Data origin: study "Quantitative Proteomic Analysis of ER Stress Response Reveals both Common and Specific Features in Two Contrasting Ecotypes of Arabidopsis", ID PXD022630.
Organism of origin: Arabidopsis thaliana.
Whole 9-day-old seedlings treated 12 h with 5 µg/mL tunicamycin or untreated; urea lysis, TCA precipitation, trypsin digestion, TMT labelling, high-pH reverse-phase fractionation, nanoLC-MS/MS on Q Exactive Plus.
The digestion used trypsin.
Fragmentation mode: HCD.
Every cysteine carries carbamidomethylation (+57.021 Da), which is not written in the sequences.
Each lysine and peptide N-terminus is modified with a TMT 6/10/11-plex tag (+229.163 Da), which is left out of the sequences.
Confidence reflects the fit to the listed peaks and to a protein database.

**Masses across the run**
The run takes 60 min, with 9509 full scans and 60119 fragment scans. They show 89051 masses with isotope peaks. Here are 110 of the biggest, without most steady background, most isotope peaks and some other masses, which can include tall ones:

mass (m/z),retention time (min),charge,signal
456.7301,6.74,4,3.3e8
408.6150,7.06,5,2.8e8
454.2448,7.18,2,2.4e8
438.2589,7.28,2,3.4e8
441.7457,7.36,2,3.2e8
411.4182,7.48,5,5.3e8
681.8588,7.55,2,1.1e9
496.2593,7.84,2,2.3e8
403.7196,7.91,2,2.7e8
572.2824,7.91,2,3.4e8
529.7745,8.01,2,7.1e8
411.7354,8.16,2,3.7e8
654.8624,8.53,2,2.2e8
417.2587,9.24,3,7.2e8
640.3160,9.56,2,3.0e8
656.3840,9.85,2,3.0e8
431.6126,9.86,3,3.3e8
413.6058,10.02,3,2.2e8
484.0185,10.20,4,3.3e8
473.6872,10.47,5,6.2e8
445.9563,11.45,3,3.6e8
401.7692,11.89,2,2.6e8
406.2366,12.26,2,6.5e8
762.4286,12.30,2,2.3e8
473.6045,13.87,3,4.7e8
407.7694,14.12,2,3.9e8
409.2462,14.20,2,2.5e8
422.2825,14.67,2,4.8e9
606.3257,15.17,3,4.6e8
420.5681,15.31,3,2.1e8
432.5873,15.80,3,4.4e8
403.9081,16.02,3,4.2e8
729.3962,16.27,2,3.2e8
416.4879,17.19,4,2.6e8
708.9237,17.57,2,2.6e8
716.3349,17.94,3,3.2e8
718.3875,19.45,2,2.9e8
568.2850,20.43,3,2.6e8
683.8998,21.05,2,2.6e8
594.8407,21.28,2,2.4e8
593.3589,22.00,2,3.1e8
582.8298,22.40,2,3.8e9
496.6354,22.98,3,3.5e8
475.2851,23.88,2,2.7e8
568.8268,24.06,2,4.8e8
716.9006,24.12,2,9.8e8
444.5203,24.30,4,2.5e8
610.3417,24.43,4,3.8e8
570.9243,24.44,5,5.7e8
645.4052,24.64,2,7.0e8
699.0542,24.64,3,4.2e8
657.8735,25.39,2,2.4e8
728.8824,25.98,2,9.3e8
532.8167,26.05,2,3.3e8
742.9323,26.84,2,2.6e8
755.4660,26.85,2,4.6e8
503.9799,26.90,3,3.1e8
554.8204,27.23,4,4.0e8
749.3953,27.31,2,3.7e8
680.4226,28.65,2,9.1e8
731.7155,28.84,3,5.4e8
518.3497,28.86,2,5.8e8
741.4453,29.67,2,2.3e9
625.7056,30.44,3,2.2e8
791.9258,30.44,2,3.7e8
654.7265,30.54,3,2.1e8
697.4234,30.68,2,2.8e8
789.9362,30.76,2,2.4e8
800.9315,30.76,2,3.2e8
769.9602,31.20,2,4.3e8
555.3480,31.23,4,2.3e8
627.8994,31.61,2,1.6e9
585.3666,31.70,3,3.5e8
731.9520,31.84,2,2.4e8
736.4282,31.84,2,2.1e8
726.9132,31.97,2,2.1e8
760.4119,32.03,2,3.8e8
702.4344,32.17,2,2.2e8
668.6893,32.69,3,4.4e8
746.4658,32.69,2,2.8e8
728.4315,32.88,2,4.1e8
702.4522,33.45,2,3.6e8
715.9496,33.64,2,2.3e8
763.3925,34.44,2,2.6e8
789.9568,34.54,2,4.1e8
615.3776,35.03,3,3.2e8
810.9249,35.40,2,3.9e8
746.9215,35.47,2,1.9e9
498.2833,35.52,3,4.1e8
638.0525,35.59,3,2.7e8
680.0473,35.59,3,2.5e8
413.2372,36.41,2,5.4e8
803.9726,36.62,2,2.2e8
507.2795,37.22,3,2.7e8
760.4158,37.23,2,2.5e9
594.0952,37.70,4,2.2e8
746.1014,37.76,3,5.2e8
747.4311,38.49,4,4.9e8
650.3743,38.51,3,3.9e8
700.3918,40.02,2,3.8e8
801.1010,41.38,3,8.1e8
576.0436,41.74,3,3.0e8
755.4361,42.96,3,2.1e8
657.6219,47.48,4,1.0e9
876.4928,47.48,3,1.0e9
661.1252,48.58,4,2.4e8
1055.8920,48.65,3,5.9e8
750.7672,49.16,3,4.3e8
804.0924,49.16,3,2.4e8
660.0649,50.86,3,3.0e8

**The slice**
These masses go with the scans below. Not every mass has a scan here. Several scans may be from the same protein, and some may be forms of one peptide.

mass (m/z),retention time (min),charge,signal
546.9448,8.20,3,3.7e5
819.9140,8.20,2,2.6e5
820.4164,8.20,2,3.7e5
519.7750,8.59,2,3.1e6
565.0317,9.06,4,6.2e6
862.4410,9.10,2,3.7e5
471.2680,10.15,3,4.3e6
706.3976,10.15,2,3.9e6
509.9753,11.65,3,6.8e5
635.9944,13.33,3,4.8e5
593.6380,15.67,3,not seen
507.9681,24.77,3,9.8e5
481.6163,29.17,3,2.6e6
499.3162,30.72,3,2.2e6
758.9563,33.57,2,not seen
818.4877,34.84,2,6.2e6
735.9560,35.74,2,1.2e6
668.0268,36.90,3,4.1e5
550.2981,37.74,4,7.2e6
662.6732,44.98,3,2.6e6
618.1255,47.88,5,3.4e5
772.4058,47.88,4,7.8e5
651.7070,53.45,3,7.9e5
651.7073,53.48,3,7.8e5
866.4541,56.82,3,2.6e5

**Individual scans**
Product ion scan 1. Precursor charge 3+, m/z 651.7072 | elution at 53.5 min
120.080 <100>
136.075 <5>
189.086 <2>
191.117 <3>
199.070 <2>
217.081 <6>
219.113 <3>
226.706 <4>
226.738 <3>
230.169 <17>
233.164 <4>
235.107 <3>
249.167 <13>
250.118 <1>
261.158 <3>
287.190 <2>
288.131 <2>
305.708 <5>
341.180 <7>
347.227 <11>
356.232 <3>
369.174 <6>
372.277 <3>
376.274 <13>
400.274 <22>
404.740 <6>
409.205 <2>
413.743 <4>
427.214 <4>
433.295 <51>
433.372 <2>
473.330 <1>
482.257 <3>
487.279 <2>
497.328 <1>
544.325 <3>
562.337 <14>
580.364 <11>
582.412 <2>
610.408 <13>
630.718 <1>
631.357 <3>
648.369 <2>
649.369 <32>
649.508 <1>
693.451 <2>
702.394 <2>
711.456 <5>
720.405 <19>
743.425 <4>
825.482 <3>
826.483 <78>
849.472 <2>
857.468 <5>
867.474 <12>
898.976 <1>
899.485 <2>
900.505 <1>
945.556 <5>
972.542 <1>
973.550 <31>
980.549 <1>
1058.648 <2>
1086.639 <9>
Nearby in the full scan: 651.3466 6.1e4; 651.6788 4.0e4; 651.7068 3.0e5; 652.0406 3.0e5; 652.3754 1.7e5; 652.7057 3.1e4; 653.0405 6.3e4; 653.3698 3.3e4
Best match: GLPLTDFLFASEGK
Certainty: 0.99
Annotation:
- imm. F, 120.080
- b6+, 826.483
- y2+, 433.295
- y4+, 649.369
- b7+, 973.550
- b2+, 400.274
- y5+, 720.405
- cleaved tag, 230.169
- y3+, 562.337
- b4+, 610.408
- y1+, 376.274
- y6+, 867.474
- b8+, 1086.639
- internal TD, 217.081
- a7+, 945.556
- b5+, 711.456
- internal FL-CO, 233.164
- internal PLTD, 427.214
- a2+, 372.277
- internal FA-CO, 191.117
- internal FA, 219.113
- internal FL, 261.158
- y4-H2O+, 631.357
- y3-H2O+, 544.325
- b1+, 287.190
- y5-H2O+, 702.394
- internal TD-CO, 189.086
- a8+, 1058.648
- internal TD-H2O, 199.070
- a4+, 582.412
- b5-H2O+, 693.451
- b3+, 497.328
- y7+, 980.549

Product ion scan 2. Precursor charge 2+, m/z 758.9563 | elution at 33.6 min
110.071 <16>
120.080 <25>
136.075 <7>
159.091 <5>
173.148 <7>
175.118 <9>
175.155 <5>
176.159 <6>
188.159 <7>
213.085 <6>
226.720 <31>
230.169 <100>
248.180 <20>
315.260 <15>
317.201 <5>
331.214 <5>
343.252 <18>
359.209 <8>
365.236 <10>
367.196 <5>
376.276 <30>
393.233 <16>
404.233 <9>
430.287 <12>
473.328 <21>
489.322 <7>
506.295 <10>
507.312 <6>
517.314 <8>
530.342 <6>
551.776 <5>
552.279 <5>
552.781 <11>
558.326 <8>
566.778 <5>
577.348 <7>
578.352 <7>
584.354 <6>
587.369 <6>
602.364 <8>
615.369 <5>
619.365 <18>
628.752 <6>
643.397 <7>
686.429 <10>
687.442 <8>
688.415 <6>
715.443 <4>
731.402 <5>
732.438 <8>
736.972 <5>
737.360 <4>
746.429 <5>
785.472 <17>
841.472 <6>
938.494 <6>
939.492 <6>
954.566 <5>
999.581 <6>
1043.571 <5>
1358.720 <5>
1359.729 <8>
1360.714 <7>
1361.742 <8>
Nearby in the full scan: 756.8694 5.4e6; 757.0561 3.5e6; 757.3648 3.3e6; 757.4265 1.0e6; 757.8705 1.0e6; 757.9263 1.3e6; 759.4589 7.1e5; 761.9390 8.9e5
Best match: EFLLPTGPGK
Certainty: 0.98
Annotation:
- cleaved tag, 230.169
- y1+, 376.276
- imm. F, 120.080
- b3+, 619.365
- y6+, 785.472
- y6++, 393.233
- b2+, 506.295
- b4+, 732.438
- b1+, 359.209
- y5+, 688.415
- y3+, 530.342
- y4+, 587.369
- a1+, 331.214

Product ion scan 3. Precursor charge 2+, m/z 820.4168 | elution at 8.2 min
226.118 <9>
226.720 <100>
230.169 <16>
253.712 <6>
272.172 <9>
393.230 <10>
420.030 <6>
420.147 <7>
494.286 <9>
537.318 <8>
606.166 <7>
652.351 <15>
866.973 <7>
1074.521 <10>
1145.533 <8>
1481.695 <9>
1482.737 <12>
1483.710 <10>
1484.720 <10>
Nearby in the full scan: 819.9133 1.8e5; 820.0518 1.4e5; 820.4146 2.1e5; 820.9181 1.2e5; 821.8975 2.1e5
Best match: YTASPSSGVSSNPR selected as M+1
Certainty: 0.90
Annotation:
- cleaved tag, 230.169
- b4+, 652.351
- b1+, 393.230
- y11+, 1074.521
- b2+, 494.286
- y2+, 272.172
- a3+, 537.318
- y12+, 1145.533

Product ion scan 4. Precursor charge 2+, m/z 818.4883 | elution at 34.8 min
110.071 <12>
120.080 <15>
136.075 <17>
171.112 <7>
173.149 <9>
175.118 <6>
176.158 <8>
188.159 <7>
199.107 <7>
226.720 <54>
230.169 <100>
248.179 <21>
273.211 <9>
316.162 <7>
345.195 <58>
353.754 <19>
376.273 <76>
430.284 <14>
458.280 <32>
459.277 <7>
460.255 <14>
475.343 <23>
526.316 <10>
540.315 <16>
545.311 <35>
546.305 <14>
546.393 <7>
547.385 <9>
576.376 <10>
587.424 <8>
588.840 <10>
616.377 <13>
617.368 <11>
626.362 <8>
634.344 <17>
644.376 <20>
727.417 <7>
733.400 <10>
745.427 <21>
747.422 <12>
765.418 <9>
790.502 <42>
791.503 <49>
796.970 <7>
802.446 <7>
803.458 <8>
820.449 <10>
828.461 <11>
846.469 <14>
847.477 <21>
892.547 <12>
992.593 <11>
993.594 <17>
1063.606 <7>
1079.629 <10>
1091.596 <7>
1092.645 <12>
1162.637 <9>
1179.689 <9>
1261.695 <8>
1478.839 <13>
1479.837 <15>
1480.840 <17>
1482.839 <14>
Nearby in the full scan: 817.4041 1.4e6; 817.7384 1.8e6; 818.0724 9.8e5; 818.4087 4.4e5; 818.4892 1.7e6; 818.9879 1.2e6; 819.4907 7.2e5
Best match: DISVTTPFAVK
Certainty: 0.99
Annotation:
- cleaved tag, 230.169
- y1+, 376.273
- b1+, 345.195
- y5+, 790.502
- b3+, 545.311
- b2+, 458.280
- y2+, 475.343
- b5+, 745.427
- b4+, 644.376
- imm. F, 120.080
- b6+, 846.469
- a2+, 430.284
- a4+, 616.377
- b6-H2O+, 828.461
- y7+, 992.593
- b4-H2O+, 626.362
- b5-H2O+, 727.417
- b2+ M+1, 459.277
- internal PFA, 316.162

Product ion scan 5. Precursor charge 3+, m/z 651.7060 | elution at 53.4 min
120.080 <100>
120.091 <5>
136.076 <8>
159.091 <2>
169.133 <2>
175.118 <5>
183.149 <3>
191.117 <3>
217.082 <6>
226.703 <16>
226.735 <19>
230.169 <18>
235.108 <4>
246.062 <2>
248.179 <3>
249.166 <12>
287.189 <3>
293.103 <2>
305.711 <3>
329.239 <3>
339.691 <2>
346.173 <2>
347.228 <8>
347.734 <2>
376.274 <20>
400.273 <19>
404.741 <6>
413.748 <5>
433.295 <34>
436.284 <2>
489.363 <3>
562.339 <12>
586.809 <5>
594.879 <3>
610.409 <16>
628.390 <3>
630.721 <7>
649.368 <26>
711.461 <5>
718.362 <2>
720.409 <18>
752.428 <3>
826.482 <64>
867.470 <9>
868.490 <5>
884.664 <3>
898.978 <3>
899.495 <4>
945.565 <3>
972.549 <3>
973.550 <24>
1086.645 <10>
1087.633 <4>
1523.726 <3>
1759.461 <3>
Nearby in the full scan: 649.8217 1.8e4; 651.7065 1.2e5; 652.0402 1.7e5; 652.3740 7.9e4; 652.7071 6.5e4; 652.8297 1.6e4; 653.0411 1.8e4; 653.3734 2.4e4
Same precursor as scan 1 and at about the same time. Shared peaks include scan 1's b7+, b8+, y1+, y2+, y3+, y4+, y5+ and y6+.
Best match: GLPLTDFLFASEGK
Certainty: 0.99
Annotation:
- imm. F, 120.080
- b6+, 826.482
- y2+, 433.295
- y4+, 649.368
- b7+, 973.550
- y1+, 376.274
- b2+, 400.273
- cleaved tag, 230.169
- y5+, 720.409
- b4+, 610.409
- y3+, 562.339
- b8+, 1086.645
- y6+, 867.470
- internal TD, 217.082
- b5+, 711.461
- b8+ M+1, 1087.633
- a7+, 945.565
- b1+, 287.189

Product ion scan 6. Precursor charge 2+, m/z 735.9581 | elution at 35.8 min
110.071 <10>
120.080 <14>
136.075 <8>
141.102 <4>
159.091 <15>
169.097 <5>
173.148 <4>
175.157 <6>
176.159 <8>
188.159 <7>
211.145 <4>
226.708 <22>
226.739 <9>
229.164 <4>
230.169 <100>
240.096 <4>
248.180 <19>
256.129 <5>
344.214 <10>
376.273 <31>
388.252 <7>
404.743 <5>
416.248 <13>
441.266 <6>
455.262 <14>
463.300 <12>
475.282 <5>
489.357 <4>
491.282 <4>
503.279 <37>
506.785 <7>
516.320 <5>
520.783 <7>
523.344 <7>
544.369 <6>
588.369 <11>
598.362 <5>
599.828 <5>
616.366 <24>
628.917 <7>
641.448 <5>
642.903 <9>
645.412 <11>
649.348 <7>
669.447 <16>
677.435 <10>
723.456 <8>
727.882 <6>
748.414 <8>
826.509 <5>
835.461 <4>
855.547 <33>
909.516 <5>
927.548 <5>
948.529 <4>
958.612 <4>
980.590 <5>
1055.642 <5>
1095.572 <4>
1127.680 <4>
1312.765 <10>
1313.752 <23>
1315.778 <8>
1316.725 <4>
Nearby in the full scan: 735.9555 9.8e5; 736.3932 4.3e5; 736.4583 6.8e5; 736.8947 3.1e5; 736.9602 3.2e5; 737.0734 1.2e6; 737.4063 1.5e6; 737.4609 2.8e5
Best match: WSIPITKPA
Certainty: 0.99
Annotation:
- cleaved tag, 230.169
- b2+, 503.279
- y6+, 855.547
- b3+, 616.366
- internal PITK, 669.447
- imm. W, 159.091
- b1+, 416.248
- y4+, 645.412
- a3+, 588.369
- b7++, 642.903
- a1+, 388.252
- y3+, 544.369
- b3-H2O+, 598.362
- y2-H2O+, 169.097
- a2+, 475.282
- b6+, 927.548
- b5+, 826.509
Likely co-fragmented peptide: NFTGVSLFK, 2+, precursor 735.94. Ions: y1+ 376.273, b2+ 491.282, y2+ 523.344, b4+ 649.348, y4+ 723.456, b5+ 748.414, b6+ 835.461, b7+ 948.529, y7+ 980.590

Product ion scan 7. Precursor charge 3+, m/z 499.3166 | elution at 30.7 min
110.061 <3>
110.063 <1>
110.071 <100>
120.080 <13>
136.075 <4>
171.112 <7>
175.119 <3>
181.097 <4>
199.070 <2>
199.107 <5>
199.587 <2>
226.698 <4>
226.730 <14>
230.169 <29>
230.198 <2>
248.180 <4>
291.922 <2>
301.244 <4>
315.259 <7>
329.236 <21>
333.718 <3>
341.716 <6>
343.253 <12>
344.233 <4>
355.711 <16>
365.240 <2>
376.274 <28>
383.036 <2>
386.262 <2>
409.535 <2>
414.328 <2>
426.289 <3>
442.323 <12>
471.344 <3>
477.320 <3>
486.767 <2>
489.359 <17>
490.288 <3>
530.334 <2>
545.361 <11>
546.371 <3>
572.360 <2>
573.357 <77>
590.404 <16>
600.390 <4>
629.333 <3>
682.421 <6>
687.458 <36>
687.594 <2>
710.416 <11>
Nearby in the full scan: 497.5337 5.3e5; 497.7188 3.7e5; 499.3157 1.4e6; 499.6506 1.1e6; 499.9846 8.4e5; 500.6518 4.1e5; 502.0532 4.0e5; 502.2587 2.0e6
Best match: VPFHVPTIK
Certainty: 0.99
Annotation:
- imm. H, 110.071
- b3+, 573.357
- y4+, 687.458
- cleaved tag, 230.169
- y1+, 376.274
- b1+, 329.236
- y2+, 489.359
- b4++, 355.711
- y3+, 590.404
- imm. F, 120.080
- a3+, 545.361
- b4+, 710.416
- internal PT-CO, 171.112
- a4+, 682.421
- internal PT, 199.107
- a1+, 301.244
- y4++, 344.233
- internal PT-H2O, 181.097
- b2+, 426.289
- a3+ M+1, 546.371
- y2-H2O+, 471.344

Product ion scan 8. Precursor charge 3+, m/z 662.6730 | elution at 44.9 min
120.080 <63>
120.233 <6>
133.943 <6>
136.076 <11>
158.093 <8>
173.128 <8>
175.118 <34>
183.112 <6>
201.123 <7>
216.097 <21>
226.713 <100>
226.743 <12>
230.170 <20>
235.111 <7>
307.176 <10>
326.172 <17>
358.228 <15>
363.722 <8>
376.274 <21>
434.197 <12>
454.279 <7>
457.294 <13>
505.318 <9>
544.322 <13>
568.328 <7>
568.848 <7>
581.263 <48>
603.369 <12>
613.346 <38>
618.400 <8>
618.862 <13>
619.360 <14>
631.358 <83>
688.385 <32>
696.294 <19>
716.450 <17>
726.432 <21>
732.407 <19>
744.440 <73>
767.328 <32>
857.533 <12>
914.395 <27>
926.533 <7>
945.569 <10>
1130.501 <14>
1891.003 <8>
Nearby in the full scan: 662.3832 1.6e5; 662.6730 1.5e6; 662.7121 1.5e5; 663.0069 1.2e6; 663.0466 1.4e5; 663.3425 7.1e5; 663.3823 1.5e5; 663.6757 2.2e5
Best match: QVSSILSQFADFSGDR
Certainty: 0.99
Annotation:
- b4+, 631.358
- b5+, 744.440
- imm. F, 120.080
- y5+, 581.263
- b4-H2O+, 613.346
- y1+, 175.118
- y7+, 767.328
- y8+, 914.395
- internal SQ, 216.097
- b5-H2O+, 726.432
- cleaved tag, 230.170
- y6+, 696.294
- a5+, 716.450
- b1+, 358.228
- b2+, 457.294
- b3+, 544.322
- b6+, 857.533
- y4+, 434.197
- a4+, 603.369
- y1-NH3+, 158.093
- internal SI-CO, 173.128
- internal SI, 201.123
- internal FS, 235.111
- internal SI-H2O, 183.112

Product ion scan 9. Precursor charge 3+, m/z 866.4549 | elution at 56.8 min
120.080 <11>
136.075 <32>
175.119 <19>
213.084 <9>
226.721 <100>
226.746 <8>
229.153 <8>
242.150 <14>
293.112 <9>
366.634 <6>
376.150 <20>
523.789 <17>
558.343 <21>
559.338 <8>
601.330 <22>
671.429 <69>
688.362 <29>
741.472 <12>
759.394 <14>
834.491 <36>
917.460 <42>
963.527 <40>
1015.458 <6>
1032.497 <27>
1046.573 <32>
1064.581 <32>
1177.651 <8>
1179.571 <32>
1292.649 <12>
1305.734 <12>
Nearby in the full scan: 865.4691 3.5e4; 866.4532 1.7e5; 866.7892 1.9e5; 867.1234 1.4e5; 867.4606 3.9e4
Best match: LNTIYETLQLFDGTASPTVER
Certainty: 0.99
Annotation:
- b4+, 671.429
- y9+, 917.460
- b6+, 963.527
- b5+, 834.491
- b7+, 1064.581
- y11+, 1179.571
- b7-H2O+, 1046.573
- imm. Y, 136.075
- y6+, 688.362
- y10+, 1032.497
- y5+, 601.330
- b3+, 558.343
- y1+, 175.119
- y7+, 759.394
- internal LQ, 242.150
- b9+, 1305.734
- y12+, 1292.649
- imm. F, 120.080
- internal YE, 293.112
- b3+ M+1, 559.338
- y10-NH3+, 1015.458

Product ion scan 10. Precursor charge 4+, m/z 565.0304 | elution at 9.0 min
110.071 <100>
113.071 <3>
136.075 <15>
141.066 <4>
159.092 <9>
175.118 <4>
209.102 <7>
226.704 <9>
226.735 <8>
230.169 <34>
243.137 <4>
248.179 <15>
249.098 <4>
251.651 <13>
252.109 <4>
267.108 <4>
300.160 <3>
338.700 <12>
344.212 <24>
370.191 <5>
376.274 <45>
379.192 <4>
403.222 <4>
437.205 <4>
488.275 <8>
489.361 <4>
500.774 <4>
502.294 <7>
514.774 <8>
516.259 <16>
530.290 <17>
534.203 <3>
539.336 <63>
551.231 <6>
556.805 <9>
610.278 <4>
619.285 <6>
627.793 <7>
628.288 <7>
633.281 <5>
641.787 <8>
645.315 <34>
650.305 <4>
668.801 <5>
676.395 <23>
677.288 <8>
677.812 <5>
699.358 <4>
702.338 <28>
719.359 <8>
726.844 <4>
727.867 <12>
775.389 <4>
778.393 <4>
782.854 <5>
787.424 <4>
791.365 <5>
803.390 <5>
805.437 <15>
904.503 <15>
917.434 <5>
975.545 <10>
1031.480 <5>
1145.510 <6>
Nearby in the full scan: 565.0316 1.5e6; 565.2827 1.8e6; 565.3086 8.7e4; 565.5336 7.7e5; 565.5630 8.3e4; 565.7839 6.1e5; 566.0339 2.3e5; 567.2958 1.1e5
Best match: NWDGTGGNNHAVEHYK
Certainty: 0.99
Annotation:
- imm. H, 110.071
- y2+, 539.336
- y1+, 376.274
- b3+, 645.315
- cleaved tag, 230.169
- b4+, 702.338
- b1+, 344.212
- y3+, 676.395
- b2+, 530.290
- y5+, 904.503
- y4+, 805.437
- imm. Y, 136.075
- y3++, 338.700
- y11++, 727.867
- y6+, 975.545
- y7++, 556.805
- imm. W, 159.092
- y11-NH3++, 719.359
- b10++, 641.787
- y6++, 488.275
- b3-NH3+, 628.288
- a2+, 502.294
- internal HA, 209.102
- b9+, 1145.510
- b10-NH3++, 633.281
- b7+, 917.434
- b13++, 791.365
- b8+, 1031.480
- b11-NH3++, 668.801
- b13-NH3++, 782.854
- b5+, 803.390
- internal NH, 252.109
- y4-H2O+, 787.424
- y10++, 699.358
- b12++, 726.844
- internal EH-H2O, 249.098
- y4++, 403.222
- internal EH, 267.108
- a5+, 775.389
- y12++, 778.393

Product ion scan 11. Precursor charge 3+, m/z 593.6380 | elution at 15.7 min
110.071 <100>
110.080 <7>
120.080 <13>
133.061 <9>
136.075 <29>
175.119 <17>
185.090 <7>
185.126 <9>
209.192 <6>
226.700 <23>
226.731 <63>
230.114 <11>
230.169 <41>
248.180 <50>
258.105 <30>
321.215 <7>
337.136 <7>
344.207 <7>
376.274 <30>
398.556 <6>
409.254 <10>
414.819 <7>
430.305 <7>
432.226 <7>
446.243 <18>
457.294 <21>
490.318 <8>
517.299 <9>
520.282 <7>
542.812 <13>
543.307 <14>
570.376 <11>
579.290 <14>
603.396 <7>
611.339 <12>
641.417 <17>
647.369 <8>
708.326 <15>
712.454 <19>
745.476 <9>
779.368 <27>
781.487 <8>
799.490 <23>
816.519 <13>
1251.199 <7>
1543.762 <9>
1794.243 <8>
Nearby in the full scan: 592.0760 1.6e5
Best match: NIIAASHAEFSSM(ox)R
Certainty: 0.90
Annotation:
- imm. H, 110.071
- cleaved tag, 230.169
- y7-CH4SO+, 779.368
- b6+, 799.490
- b2+, 457.294
- b5+, 712.454
- y1+, 175.119
- b4+, 641.417
- y6-CH4SO+, 708.326
- y5-CH4SO+, 579.290
- imm. F, 120.080
- internal AAS, 230.114
- b3+, 570.376
- b6-H2O+, 781.487
- b1+, 344.207
- y4-CH4SO+, 432.226

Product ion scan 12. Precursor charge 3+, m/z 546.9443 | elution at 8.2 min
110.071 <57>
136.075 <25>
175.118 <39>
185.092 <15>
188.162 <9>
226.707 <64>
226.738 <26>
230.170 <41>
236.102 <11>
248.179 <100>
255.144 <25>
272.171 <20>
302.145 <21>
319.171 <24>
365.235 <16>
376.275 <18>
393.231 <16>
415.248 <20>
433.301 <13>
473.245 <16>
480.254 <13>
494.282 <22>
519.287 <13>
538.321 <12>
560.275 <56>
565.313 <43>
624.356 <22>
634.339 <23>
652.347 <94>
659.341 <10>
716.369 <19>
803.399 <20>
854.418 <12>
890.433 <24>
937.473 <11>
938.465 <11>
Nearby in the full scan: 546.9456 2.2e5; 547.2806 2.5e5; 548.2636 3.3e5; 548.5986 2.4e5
Best match: YTASPSSGVSSNPR
Certainty: 0.99
Annotation:
- b4+, 652.347
- y5+, 560.275
- b3+, 565.313
- cleaved tag, 230.170
- y1+, 175.118
- y2-NH3+, 255.144
- imm. Y, 136.075
- y9+, 890.433
- b4-H2O+, 634.339
- a4+, 624.356
- b2+, 494.282
- y8+, 803.399
- y2+, 272.171
- y7+, 716.369
- b1+, 393.231
- y4+, 473.245
- a1+, 365.235
- internal SP, 185.092
- y6+, 659.341

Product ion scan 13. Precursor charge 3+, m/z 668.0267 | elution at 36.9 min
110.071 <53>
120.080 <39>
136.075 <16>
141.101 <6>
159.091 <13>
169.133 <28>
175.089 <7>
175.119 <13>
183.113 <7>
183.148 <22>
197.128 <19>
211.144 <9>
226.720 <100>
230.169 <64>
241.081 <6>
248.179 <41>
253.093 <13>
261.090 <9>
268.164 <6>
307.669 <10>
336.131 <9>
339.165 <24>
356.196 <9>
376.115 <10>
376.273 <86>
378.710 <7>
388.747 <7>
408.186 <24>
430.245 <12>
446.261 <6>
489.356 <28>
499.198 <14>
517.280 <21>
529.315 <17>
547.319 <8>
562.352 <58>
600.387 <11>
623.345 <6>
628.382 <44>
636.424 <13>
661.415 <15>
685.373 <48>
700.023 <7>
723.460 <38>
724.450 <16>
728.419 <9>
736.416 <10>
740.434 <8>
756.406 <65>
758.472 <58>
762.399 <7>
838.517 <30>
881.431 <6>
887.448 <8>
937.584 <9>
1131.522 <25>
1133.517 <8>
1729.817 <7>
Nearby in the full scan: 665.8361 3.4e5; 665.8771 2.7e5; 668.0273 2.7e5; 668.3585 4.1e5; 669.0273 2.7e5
Best match: AESPAAMEDLPVWK
Certainty: 0.99
Annotation:
- y1+, 376.273
- b6+, 756.406
- cleaved tag, 230.169
- y4+, 758.472
- y2+, 562.352
- b5+, 685.373
- b9+, 1131.522
- b3+, 517.280
- y3+, 661.415
- imm. W, 159.091
- b2+, 430.245
- internal MED, 376.115
- a6+, 728.419
- b7+, 887.448

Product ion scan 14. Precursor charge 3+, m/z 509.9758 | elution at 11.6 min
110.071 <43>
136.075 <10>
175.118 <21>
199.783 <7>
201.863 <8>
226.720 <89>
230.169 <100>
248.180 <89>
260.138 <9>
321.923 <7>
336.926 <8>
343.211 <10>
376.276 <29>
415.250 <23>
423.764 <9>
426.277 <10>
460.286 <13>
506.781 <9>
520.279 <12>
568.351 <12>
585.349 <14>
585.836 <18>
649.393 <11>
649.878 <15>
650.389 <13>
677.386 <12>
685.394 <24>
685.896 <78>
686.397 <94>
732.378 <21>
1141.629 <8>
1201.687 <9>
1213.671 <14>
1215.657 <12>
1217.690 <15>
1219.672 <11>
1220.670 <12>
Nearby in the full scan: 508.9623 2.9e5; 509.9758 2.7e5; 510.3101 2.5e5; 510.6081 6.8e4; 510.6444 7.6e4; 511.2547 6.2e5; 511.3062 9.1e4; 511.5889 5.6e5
Best match: none found

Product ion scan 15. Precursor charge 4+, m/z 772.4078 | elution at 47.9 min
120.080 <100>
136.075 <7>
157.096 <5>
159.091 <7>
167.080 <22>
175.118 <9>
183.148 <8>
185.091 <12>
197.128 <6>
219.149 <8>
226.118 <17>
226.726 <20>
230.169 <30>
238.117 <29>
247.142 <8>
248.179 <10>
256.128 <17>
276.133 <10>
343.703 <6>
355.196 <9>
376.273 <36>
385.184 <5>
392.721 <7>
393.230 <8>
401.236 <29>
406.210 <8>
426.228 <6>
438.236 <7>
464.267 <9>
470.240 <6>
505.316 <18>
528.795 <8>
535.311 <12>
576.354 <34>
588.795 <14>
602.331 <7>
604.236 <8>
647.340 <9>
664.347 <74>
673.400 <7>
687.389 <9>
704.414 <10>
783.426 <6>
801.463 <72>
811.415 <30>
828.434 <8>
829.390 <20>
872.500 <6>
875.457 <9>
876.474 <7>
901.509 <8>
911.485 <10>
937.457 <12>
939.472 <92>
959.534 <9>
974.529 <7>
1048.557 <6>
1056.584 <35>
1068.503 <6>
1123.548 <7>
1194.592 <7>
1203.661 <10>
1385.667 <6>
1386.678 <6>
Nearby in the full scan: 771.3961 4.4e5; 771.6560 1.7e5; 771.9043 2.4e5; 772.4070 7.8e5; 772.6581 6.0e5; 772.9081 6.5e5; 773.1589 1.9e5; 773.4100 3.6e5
Best match: YAAEFQPSAVASSVFVFPSAPQAEK
Certainty: 0.99
Annotation:
- imm. F, 120.080
- b6+, 939.472
- b4+, 664.347
- y5+, 801.463
- y1+, 376.273
- y8+, 1056.584
- y3+, 576.354
- cleaved tag, 230.169
- b5+, 811.415
- y5++, 401.236
- internal PSA-H2O, 238.117
- internal PS-H2O, 167.080
- y2+, 505.316
- internal QP, 226.118
- internal PSA, 256.128
- internal PS, 185.091
- b3+, 535.311
- internal FQ, 276.133
- y9+, 1203.661
- y4+, 704.414
- a6+, 911.485
- y7+, 959.534
- y4-NH3+, 687.389
- internal PSAV, 355.196
- b2+, 464.267
- y8++, 528.795
- internal VF, 247.142
- internal VF-CO, 219.149
- b1+, 393.230
- y9++, 602.331
- b8+, 1123.548
- imm. Y, 136.075
- y5-NH3++, 392.721
- b9+, 1194.592
- a5+, 783.426
- y4-H2O++, 343.703
- internal PSAVA, 426.228
- y6+, 872.500
- internal PS-CO, 157.096

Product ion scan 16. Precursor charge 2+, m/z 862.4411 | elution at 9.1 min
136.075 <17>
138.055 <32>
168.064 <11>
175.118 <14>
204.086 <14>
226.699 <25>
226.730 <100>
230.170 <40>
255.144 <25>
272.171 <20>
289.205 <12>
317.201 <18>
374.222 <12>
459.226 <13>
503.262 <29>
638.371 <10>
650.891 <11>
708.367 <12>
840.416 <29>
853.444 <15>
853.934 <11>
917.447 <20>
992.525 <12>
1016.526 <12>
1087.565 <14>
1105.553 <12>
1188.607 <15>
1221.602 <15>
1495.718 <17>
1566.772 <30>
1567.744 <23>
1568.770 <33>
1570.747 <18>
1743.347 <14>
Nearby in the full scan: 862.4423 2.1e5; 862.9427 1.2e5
Best match: SGETQQGVATYTPR
Certainty: 0.99
Annotation:
- cleaved tag, 230.170
- b3+, 503.262
- y2-NH3+, 255.144
- y2+, 272.171
- b7+, 917.447
- b1+, 317.201
- imm. Y, 136.075
- y11+, 1221.602
- p-H2O++, 853.444
- b10+, 1188.607
- y1+, 175.118
- b9+, 1087.565
- y9+, 992.525
- a1+, 289.205
- y6+, 708.367
- b2+, 374.222
- b8+, 1016.526
- p-NH3++, 853.934

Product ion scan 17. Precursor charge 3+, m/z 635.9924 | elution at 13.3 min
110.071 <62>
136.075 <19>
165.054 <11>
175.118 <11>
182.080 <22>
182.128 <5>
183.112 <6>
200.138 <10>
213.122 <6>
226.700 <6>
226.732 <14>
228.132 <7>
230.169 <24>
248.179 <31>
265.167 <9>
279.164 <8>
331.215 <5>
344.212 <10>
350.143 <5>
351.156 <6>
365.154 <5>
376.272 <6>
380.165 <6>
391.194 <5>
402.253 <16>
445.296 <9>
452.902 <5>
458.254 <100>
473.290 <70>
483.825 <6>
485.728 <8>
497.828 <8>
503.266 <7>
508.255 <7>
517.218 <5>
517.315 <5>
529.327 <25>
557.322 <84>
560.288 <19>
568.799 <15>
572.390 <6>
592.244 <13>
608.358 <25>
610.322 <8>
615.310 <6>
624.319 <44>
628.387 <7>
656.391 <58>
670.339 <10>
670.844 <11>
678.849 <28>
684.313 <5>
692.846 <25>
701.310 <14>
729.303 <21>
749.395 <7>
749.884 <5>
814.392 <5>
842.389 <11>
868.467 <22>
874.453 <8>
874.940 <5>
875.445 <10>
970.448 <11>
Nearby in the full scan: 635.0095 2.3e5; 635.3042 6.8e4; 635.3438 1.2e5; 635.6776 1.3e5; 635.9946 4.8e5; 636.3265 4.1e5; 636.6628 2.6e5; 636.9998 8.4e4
Best match: NNVVPDHNQHIQVY
Certainty: 0.99
Annotation:
- b2+, 458.254
- b3+, 557.322
- imm. H, 110.071
- b4+, 656.391
- b9++, 624.319
- a3+, 529.327
- b10++, 692.846
- cleaved tag, 230.169
- b6+, 868.467
- y1+, 182.080
- internal PDHNQH, 729.303
- b8++, 560.288
- imm. Y, 136.075
- internal PDHNQ, 592.244
- internal QV-CO, 200.138
- b1+, 344.212
- b11++, 749.395
- b7++, 503.266
- a4+, 628.387
- internal QV, 228.132
- internal HNQ, 380.165
- b9-H2O++, 615.310
- internal PDH, 350.143
- b11++ M+1, 749.884
- y3-H2O+, 391.194
- internal HNQH, 517.218

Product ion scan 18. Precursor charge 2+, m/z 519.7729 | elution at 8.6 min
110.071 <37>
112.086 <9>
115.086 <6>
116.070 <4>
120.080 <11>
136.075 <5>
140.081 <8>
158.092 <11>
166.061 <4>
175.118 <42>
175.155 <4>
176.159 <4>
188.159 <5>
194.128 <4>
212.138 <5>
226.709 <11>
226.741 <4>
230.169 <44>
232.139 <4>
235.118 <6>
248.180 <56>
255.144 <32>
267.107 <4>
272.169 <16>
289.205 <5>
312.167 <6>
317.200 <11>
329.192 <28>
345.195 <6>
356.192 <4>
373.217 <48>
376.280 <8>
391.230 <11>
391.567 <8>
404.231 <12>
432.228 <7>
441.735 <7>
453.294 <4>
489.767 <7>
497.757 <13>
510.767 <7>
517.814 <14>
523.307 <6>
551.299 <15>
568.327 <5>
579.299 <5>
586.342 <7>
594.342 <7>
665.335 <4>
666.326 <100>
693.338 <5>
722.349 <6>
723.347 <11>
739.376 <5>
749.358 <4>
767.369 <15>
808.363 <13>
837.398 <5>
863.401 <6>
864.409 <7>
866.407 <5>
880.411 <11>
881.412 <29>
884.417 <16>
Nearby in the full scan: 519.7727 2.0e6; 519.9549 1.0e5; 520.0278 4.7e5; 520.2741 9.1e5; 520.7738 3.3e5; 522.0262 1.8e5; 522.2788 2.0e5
Best match: SSFDTPR
Certainty: 0.99
Annotation:
- b4+, 666.326
- y3+, 373.217
- cleaved tag, 230.169
- y1+, 175.118
- y2-NH3+, 255.144
- y2+, 272.169
- b5+, 767.369
- b3+, 551.299
- b2+, 404.231
- b1+, 317.200
- y1-NH3+, 158.092
- imm. F, 120.080
- imm. R-NH3, 112.086
- p-H2O++, 510.767
- y6+, 722.349
- a3+, 523.307
- a1+, 289.205
- a5+, 739.376
- b5-H2O+, 749.358
- y3-NH3+, 356.192

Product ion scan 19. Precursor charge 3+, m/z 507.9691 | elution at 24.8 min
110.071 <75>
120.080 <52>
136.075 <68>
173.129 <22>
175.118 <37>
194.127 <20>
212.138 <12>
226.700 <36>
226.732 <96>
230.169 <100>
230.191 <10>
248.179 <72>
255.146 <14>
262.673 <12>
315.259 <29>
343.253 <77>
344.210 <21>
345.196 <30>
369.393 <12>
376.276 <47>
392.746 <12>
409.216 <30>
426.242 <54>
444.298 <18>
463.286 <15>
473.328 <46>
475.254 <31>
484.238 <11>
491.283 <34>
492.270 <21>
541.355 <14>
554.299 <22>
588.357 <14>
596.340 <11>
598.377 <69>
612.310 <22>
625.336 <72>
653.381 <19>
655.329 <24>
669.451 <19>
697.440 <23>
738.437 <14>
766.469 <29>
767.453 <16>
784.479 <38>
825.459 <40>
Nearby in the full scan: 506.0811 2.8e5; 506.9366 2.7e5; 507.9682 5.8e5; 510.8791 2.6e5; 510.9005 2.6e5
Best match: IPTGVSIAQPGPR
Certainty: 0.99
Annotation:
- cleaved tag, 230.169
- b1+, 343.253
- y6+, 625.336
- b4+, 598.377
- y4+, 426.242
- y8+, 825.459
- b6+, 784.479
- y1+, 175.118
- y10++, 491.283
- y4-NH3+, 409.216
- a1+, 315.259
- b6-H2O+, 766.469
- b5+, 697.440
- y5+, 554.299
- a5+, 669.451
- b3+, 541.355
- y7+, 738.437
- y2-NH3+, 255.146

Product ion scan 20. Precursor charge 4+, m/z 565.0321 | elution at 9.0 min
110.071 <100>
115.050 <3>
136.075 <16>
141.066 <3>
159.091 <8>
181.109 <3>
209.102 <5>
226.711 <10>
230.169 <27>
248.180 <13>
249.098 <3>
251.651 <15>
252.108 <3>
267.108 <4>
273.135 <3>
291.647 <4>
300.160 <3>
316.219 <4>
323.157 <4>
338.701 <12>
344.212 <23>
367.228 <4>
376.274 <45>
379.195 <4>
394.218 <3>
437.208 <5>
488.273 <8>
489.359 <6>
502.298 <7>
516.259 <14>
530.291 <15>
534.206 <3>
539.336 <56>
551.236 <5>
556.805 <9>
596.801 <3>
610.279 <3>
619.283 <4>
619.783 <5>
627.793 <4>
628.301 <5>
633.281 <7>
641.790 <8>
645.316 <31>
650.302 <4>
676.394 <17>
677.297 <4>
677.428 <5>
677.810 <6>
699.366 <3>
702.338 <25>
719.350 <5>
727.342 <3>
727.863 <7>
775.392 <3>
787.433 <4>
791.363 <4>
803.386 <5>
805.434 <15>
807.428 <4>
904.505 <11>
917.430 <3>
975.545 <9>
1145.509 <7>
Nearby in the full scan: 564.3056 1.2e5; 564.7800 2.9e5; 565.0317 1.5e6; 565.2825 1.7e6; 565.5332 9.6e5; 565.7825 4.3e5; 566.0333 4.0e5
The same precursor as scan 10 and at about the same time. The peaks in common include that scan's y3+, y3++, y4+, y5+, y6+, y6++, y7++ and y11++.
Best match: NWDGTGGNNHAVEHYK
Certainty: 0.99
Annotation:
- imm. H, 110.071
- y2+, 539.336
- y1+, 376.274
- b3+, 645.316
- cleaved tag, 230.169
- b4+, 702.338
- b1+, 344.212
- y3+, 676.394
- imm. Y, 136.075
- y4+, 805.434
- b2+, 530.291
- y3++, 338.701
- y5+, 904.505
- y6+, 975.545
- y7++, 556.805
- b10++, 641.790
- imm. W, 159.091
- y6++, 488.273
- y11++, 727.863
- a2+, 502.298
- b10-NH3++, 633.281
- b9+, 1145.509
- y11-NH3++, 719.350
- internal HA, 209.102
- internal HAVE, 437.208
- b5+, 803.386
- internal EH, 267.108
- b13++, 791.363
- a1+, 316.219
- y4-H2O+, 787.433
- internal NH, 252.108
- internal EH-H2O, 249.098
- b7+, 917.430
- internal GG, 115.050
- y4-H2O++, 394.218
- internal HA-CO, 181.109
- a5+, 775.392

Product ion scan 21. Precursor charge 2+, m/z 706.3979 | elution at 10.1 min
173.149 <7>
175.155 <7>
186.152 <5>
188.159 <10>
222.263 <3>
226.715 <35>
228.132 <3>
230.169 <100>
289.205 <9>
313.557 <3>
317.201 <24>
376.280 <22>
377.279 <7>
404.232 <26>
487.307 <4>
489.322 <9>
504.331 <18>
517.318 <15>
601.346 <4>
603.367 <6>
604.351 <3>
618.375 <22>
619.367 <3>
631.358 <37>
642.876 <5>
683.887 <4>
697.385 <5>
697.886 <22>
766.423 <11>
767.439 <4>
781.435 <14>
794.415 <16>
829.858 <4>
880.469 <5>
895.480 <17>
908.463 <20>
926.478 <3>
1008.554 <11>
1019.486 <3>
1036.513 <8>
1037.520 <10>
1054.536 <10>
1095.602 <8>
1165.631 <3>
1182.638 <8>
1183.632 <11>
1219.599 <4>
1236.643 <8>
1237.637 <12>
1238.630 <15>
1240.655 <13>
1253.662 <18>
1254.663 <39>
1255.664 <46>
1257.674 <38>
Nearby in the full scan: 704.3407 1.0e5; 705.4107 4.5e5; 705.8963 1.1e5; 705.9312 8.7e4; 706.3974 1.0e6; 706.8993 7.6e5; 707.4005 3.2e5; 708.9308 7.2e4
Best match: SSLNYNQK
Certainty: 0.99
Annotation:
- cleaved tag, 230.169
- b4+, 631.358
- b2+, 404.232
- b1+, 317.201
- p-NH3++, 697.886
- y3+, 618.375
- b6+, 908.463
- y2+, 504.331
- y5+, 895.480
- b5+, 794.415
- b3+, 517.318
- y4+, 781.435
- a5+, 766.423
- y6+, 1008.554
- b7+ M+1, 1037.520
- a3+, 489.322
- a1+, 289.205
- b7+, 1036.513
- y7+, 1095.602
- a4+, 603.367
- p-H2O++, 697.385
- a6+, 880.469
- y2-NH3+, 487.307
- y3-NH3+, 601.346
- a5+ M+1, 767.439
- internal LN, 228.132
- b7-NH3+, 1019.486

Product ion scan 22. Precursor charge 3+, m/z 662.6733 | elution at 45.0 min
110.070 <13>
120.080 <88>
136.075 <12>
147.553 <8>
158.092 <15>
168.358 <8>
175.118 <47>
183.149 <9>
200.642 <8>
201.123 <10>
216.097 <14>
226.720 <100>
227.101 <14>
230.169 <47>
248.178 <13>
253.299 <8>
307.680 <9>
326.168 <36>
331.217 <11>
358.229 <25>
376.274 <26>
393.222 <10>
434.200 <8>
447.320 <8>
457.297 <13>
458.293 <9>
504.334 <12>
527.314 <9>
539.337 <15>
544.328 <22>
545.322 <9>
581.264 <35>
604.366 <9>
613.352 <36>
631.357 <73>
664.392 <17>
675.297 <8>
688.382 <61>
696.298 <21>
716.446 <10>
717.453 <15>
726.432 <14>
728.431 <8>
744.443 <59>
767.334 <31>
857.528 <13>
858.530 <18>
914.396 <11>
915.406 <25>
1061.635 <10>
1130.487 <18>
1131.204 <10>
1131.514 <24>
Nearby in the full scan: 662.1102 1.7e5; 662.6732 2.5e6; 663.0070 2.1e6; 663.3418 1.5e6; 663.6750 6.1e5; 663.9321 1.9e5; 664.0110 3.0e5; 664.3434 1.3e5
The same precursor as scan 8 and at about the same time. Recurring here: scan 8's b5+, b6+, y1+, y4+, y5+, y6+, y7+ and y8+.
Best match: QVSSILSQFADFSGDR
Certainty: 0.99
Annotation:
- imm. F, 120.080
- b4+, 631.357
- b5+, 744.443
- cleaved tag, 230.169
- y1+, 175.118
- b4-H2O+, 613.352
- y5+, 581.264
- y7+, 767.334
- b1+, 358.229
- b3+, 544.328
- y6+, 696.298
- y1-NH3+, 158.092
- b5-H2O+, 726.432
- internal SQ, 216.097
- b2+, 457.297
- b6+, 857.528
- y8+, 914.396
- a5+, 716.446
- internal SI, 201.123
- b3+ M+1, 545.322
- b2+ M+1, 458.293
- y4+, 434.200

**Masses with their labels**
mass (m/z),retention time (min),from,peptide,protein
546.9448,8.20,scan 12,YTASPSSGVSSNPR,hypothetical protein (A0A178W0N5)
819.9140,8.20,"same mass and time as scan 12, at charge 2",YTASPSSGVSSNPR,hypothetical protein (A0A178W0N5)
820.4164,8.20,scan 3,YTASPSSGVSSNPR selected as M+1,hypothetical protein (A0A178W0N5)
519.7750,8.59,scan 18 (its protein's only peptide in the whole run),SSFDTPR,BGAL2 (rests on one peptide)
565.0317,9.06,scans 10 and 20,NWDGTGGNNHAVEHYK,UBP14
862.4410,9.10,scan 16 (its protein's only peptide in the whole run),SGETQQGVATYTPR,Protein misato homolog 1 (A0A654FWA6) (rests on one peptide)
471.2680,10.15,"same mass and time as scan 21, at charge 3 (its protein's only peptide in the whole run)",SSLNYNQK,F1C9.29 (rests on one peptide)
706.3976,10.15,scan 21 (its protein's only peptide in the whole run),SSLNYNQK,F1C9.29 (rests on one peptide)
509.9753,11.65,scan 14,unknown,-
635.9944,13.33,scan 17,NNVVPDHNQHIQVY,OST1A
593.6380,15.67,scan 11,NIIAASHAEFSSM(ox)R,a variant or close relative of UBP14
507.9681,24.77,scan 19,IPTGVSIAQPGPR,hypothetical protein (A0A178W0N5)
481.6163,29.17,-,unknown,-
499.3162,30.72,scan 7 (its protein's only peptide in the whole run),VPFHVPTIK,RRP6L2 (rests on one peptide)
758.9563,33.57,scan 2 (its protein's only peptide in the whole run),EFLLPTGPGK,At1g30570 (rests on one peptide)
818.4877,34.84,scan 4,DISVTTPFAVK,OST1A
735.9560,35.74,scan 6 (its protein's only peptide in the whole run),WSIPITKPA,At5g22620 (rests on one peptide)
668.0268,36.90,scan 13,AESPAAMEDLPVWK,hypothetical protein (A0A7G2FN03)
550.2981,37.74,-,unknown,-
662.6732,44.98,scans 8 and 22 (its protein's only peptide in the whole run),QVSSILSQFADFSGDR,PME44 (rests on one peptide)
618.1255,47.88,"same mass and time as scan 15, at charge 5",YAAEFQPSAVASSVFVFPSAPQAEK,hypothetical protein (A0A7G2FN03)
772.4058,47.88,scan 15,YAAEFQPSAVASSVFVFPSAPQAEK,hypothetical protein (A0A7G2FN03)
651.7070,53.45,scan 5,GLPLTDFLFASEGK,OST1A
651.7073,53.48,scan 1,GLPLTDFLFASEGK,OST1A
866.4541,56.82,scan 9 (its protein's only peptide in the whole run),LNTIYETLQLFDGTASPTVER,At1g22970/F19G10_8 (O23126) (rests on one peptide)

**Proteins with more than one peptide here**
- Scans 1, 4, 5 and 17: 3 peptides of Dolichyl-diphosphooligosaccharide--protein glycosyltransferase subunit 1A (OST1A, Q9SFX3). These scans cover residues 335-348, 379-389 and 412-425 of its 614 residues.
- Scans 3, 12 and 19: 2 peptides of hypothetical protein (AXX17_At2g42290, A0A178W0N5). These scans cover residues 222-234 and 243-256 of its 373 residues.
- Scans 10, 11 and 20: 2 peptides of Ubiquitin carboxyl-terminal hydrolase 14 (UBP14, Q8L6Y1) or of its close relatives.
- Scans 13 and 15: 2 peptides of hypothetical protein (AT9943_LOCUS23186, A0A7G2FN03). These scans cover residues 732-745 and 1160-1184 of its 1602 residues.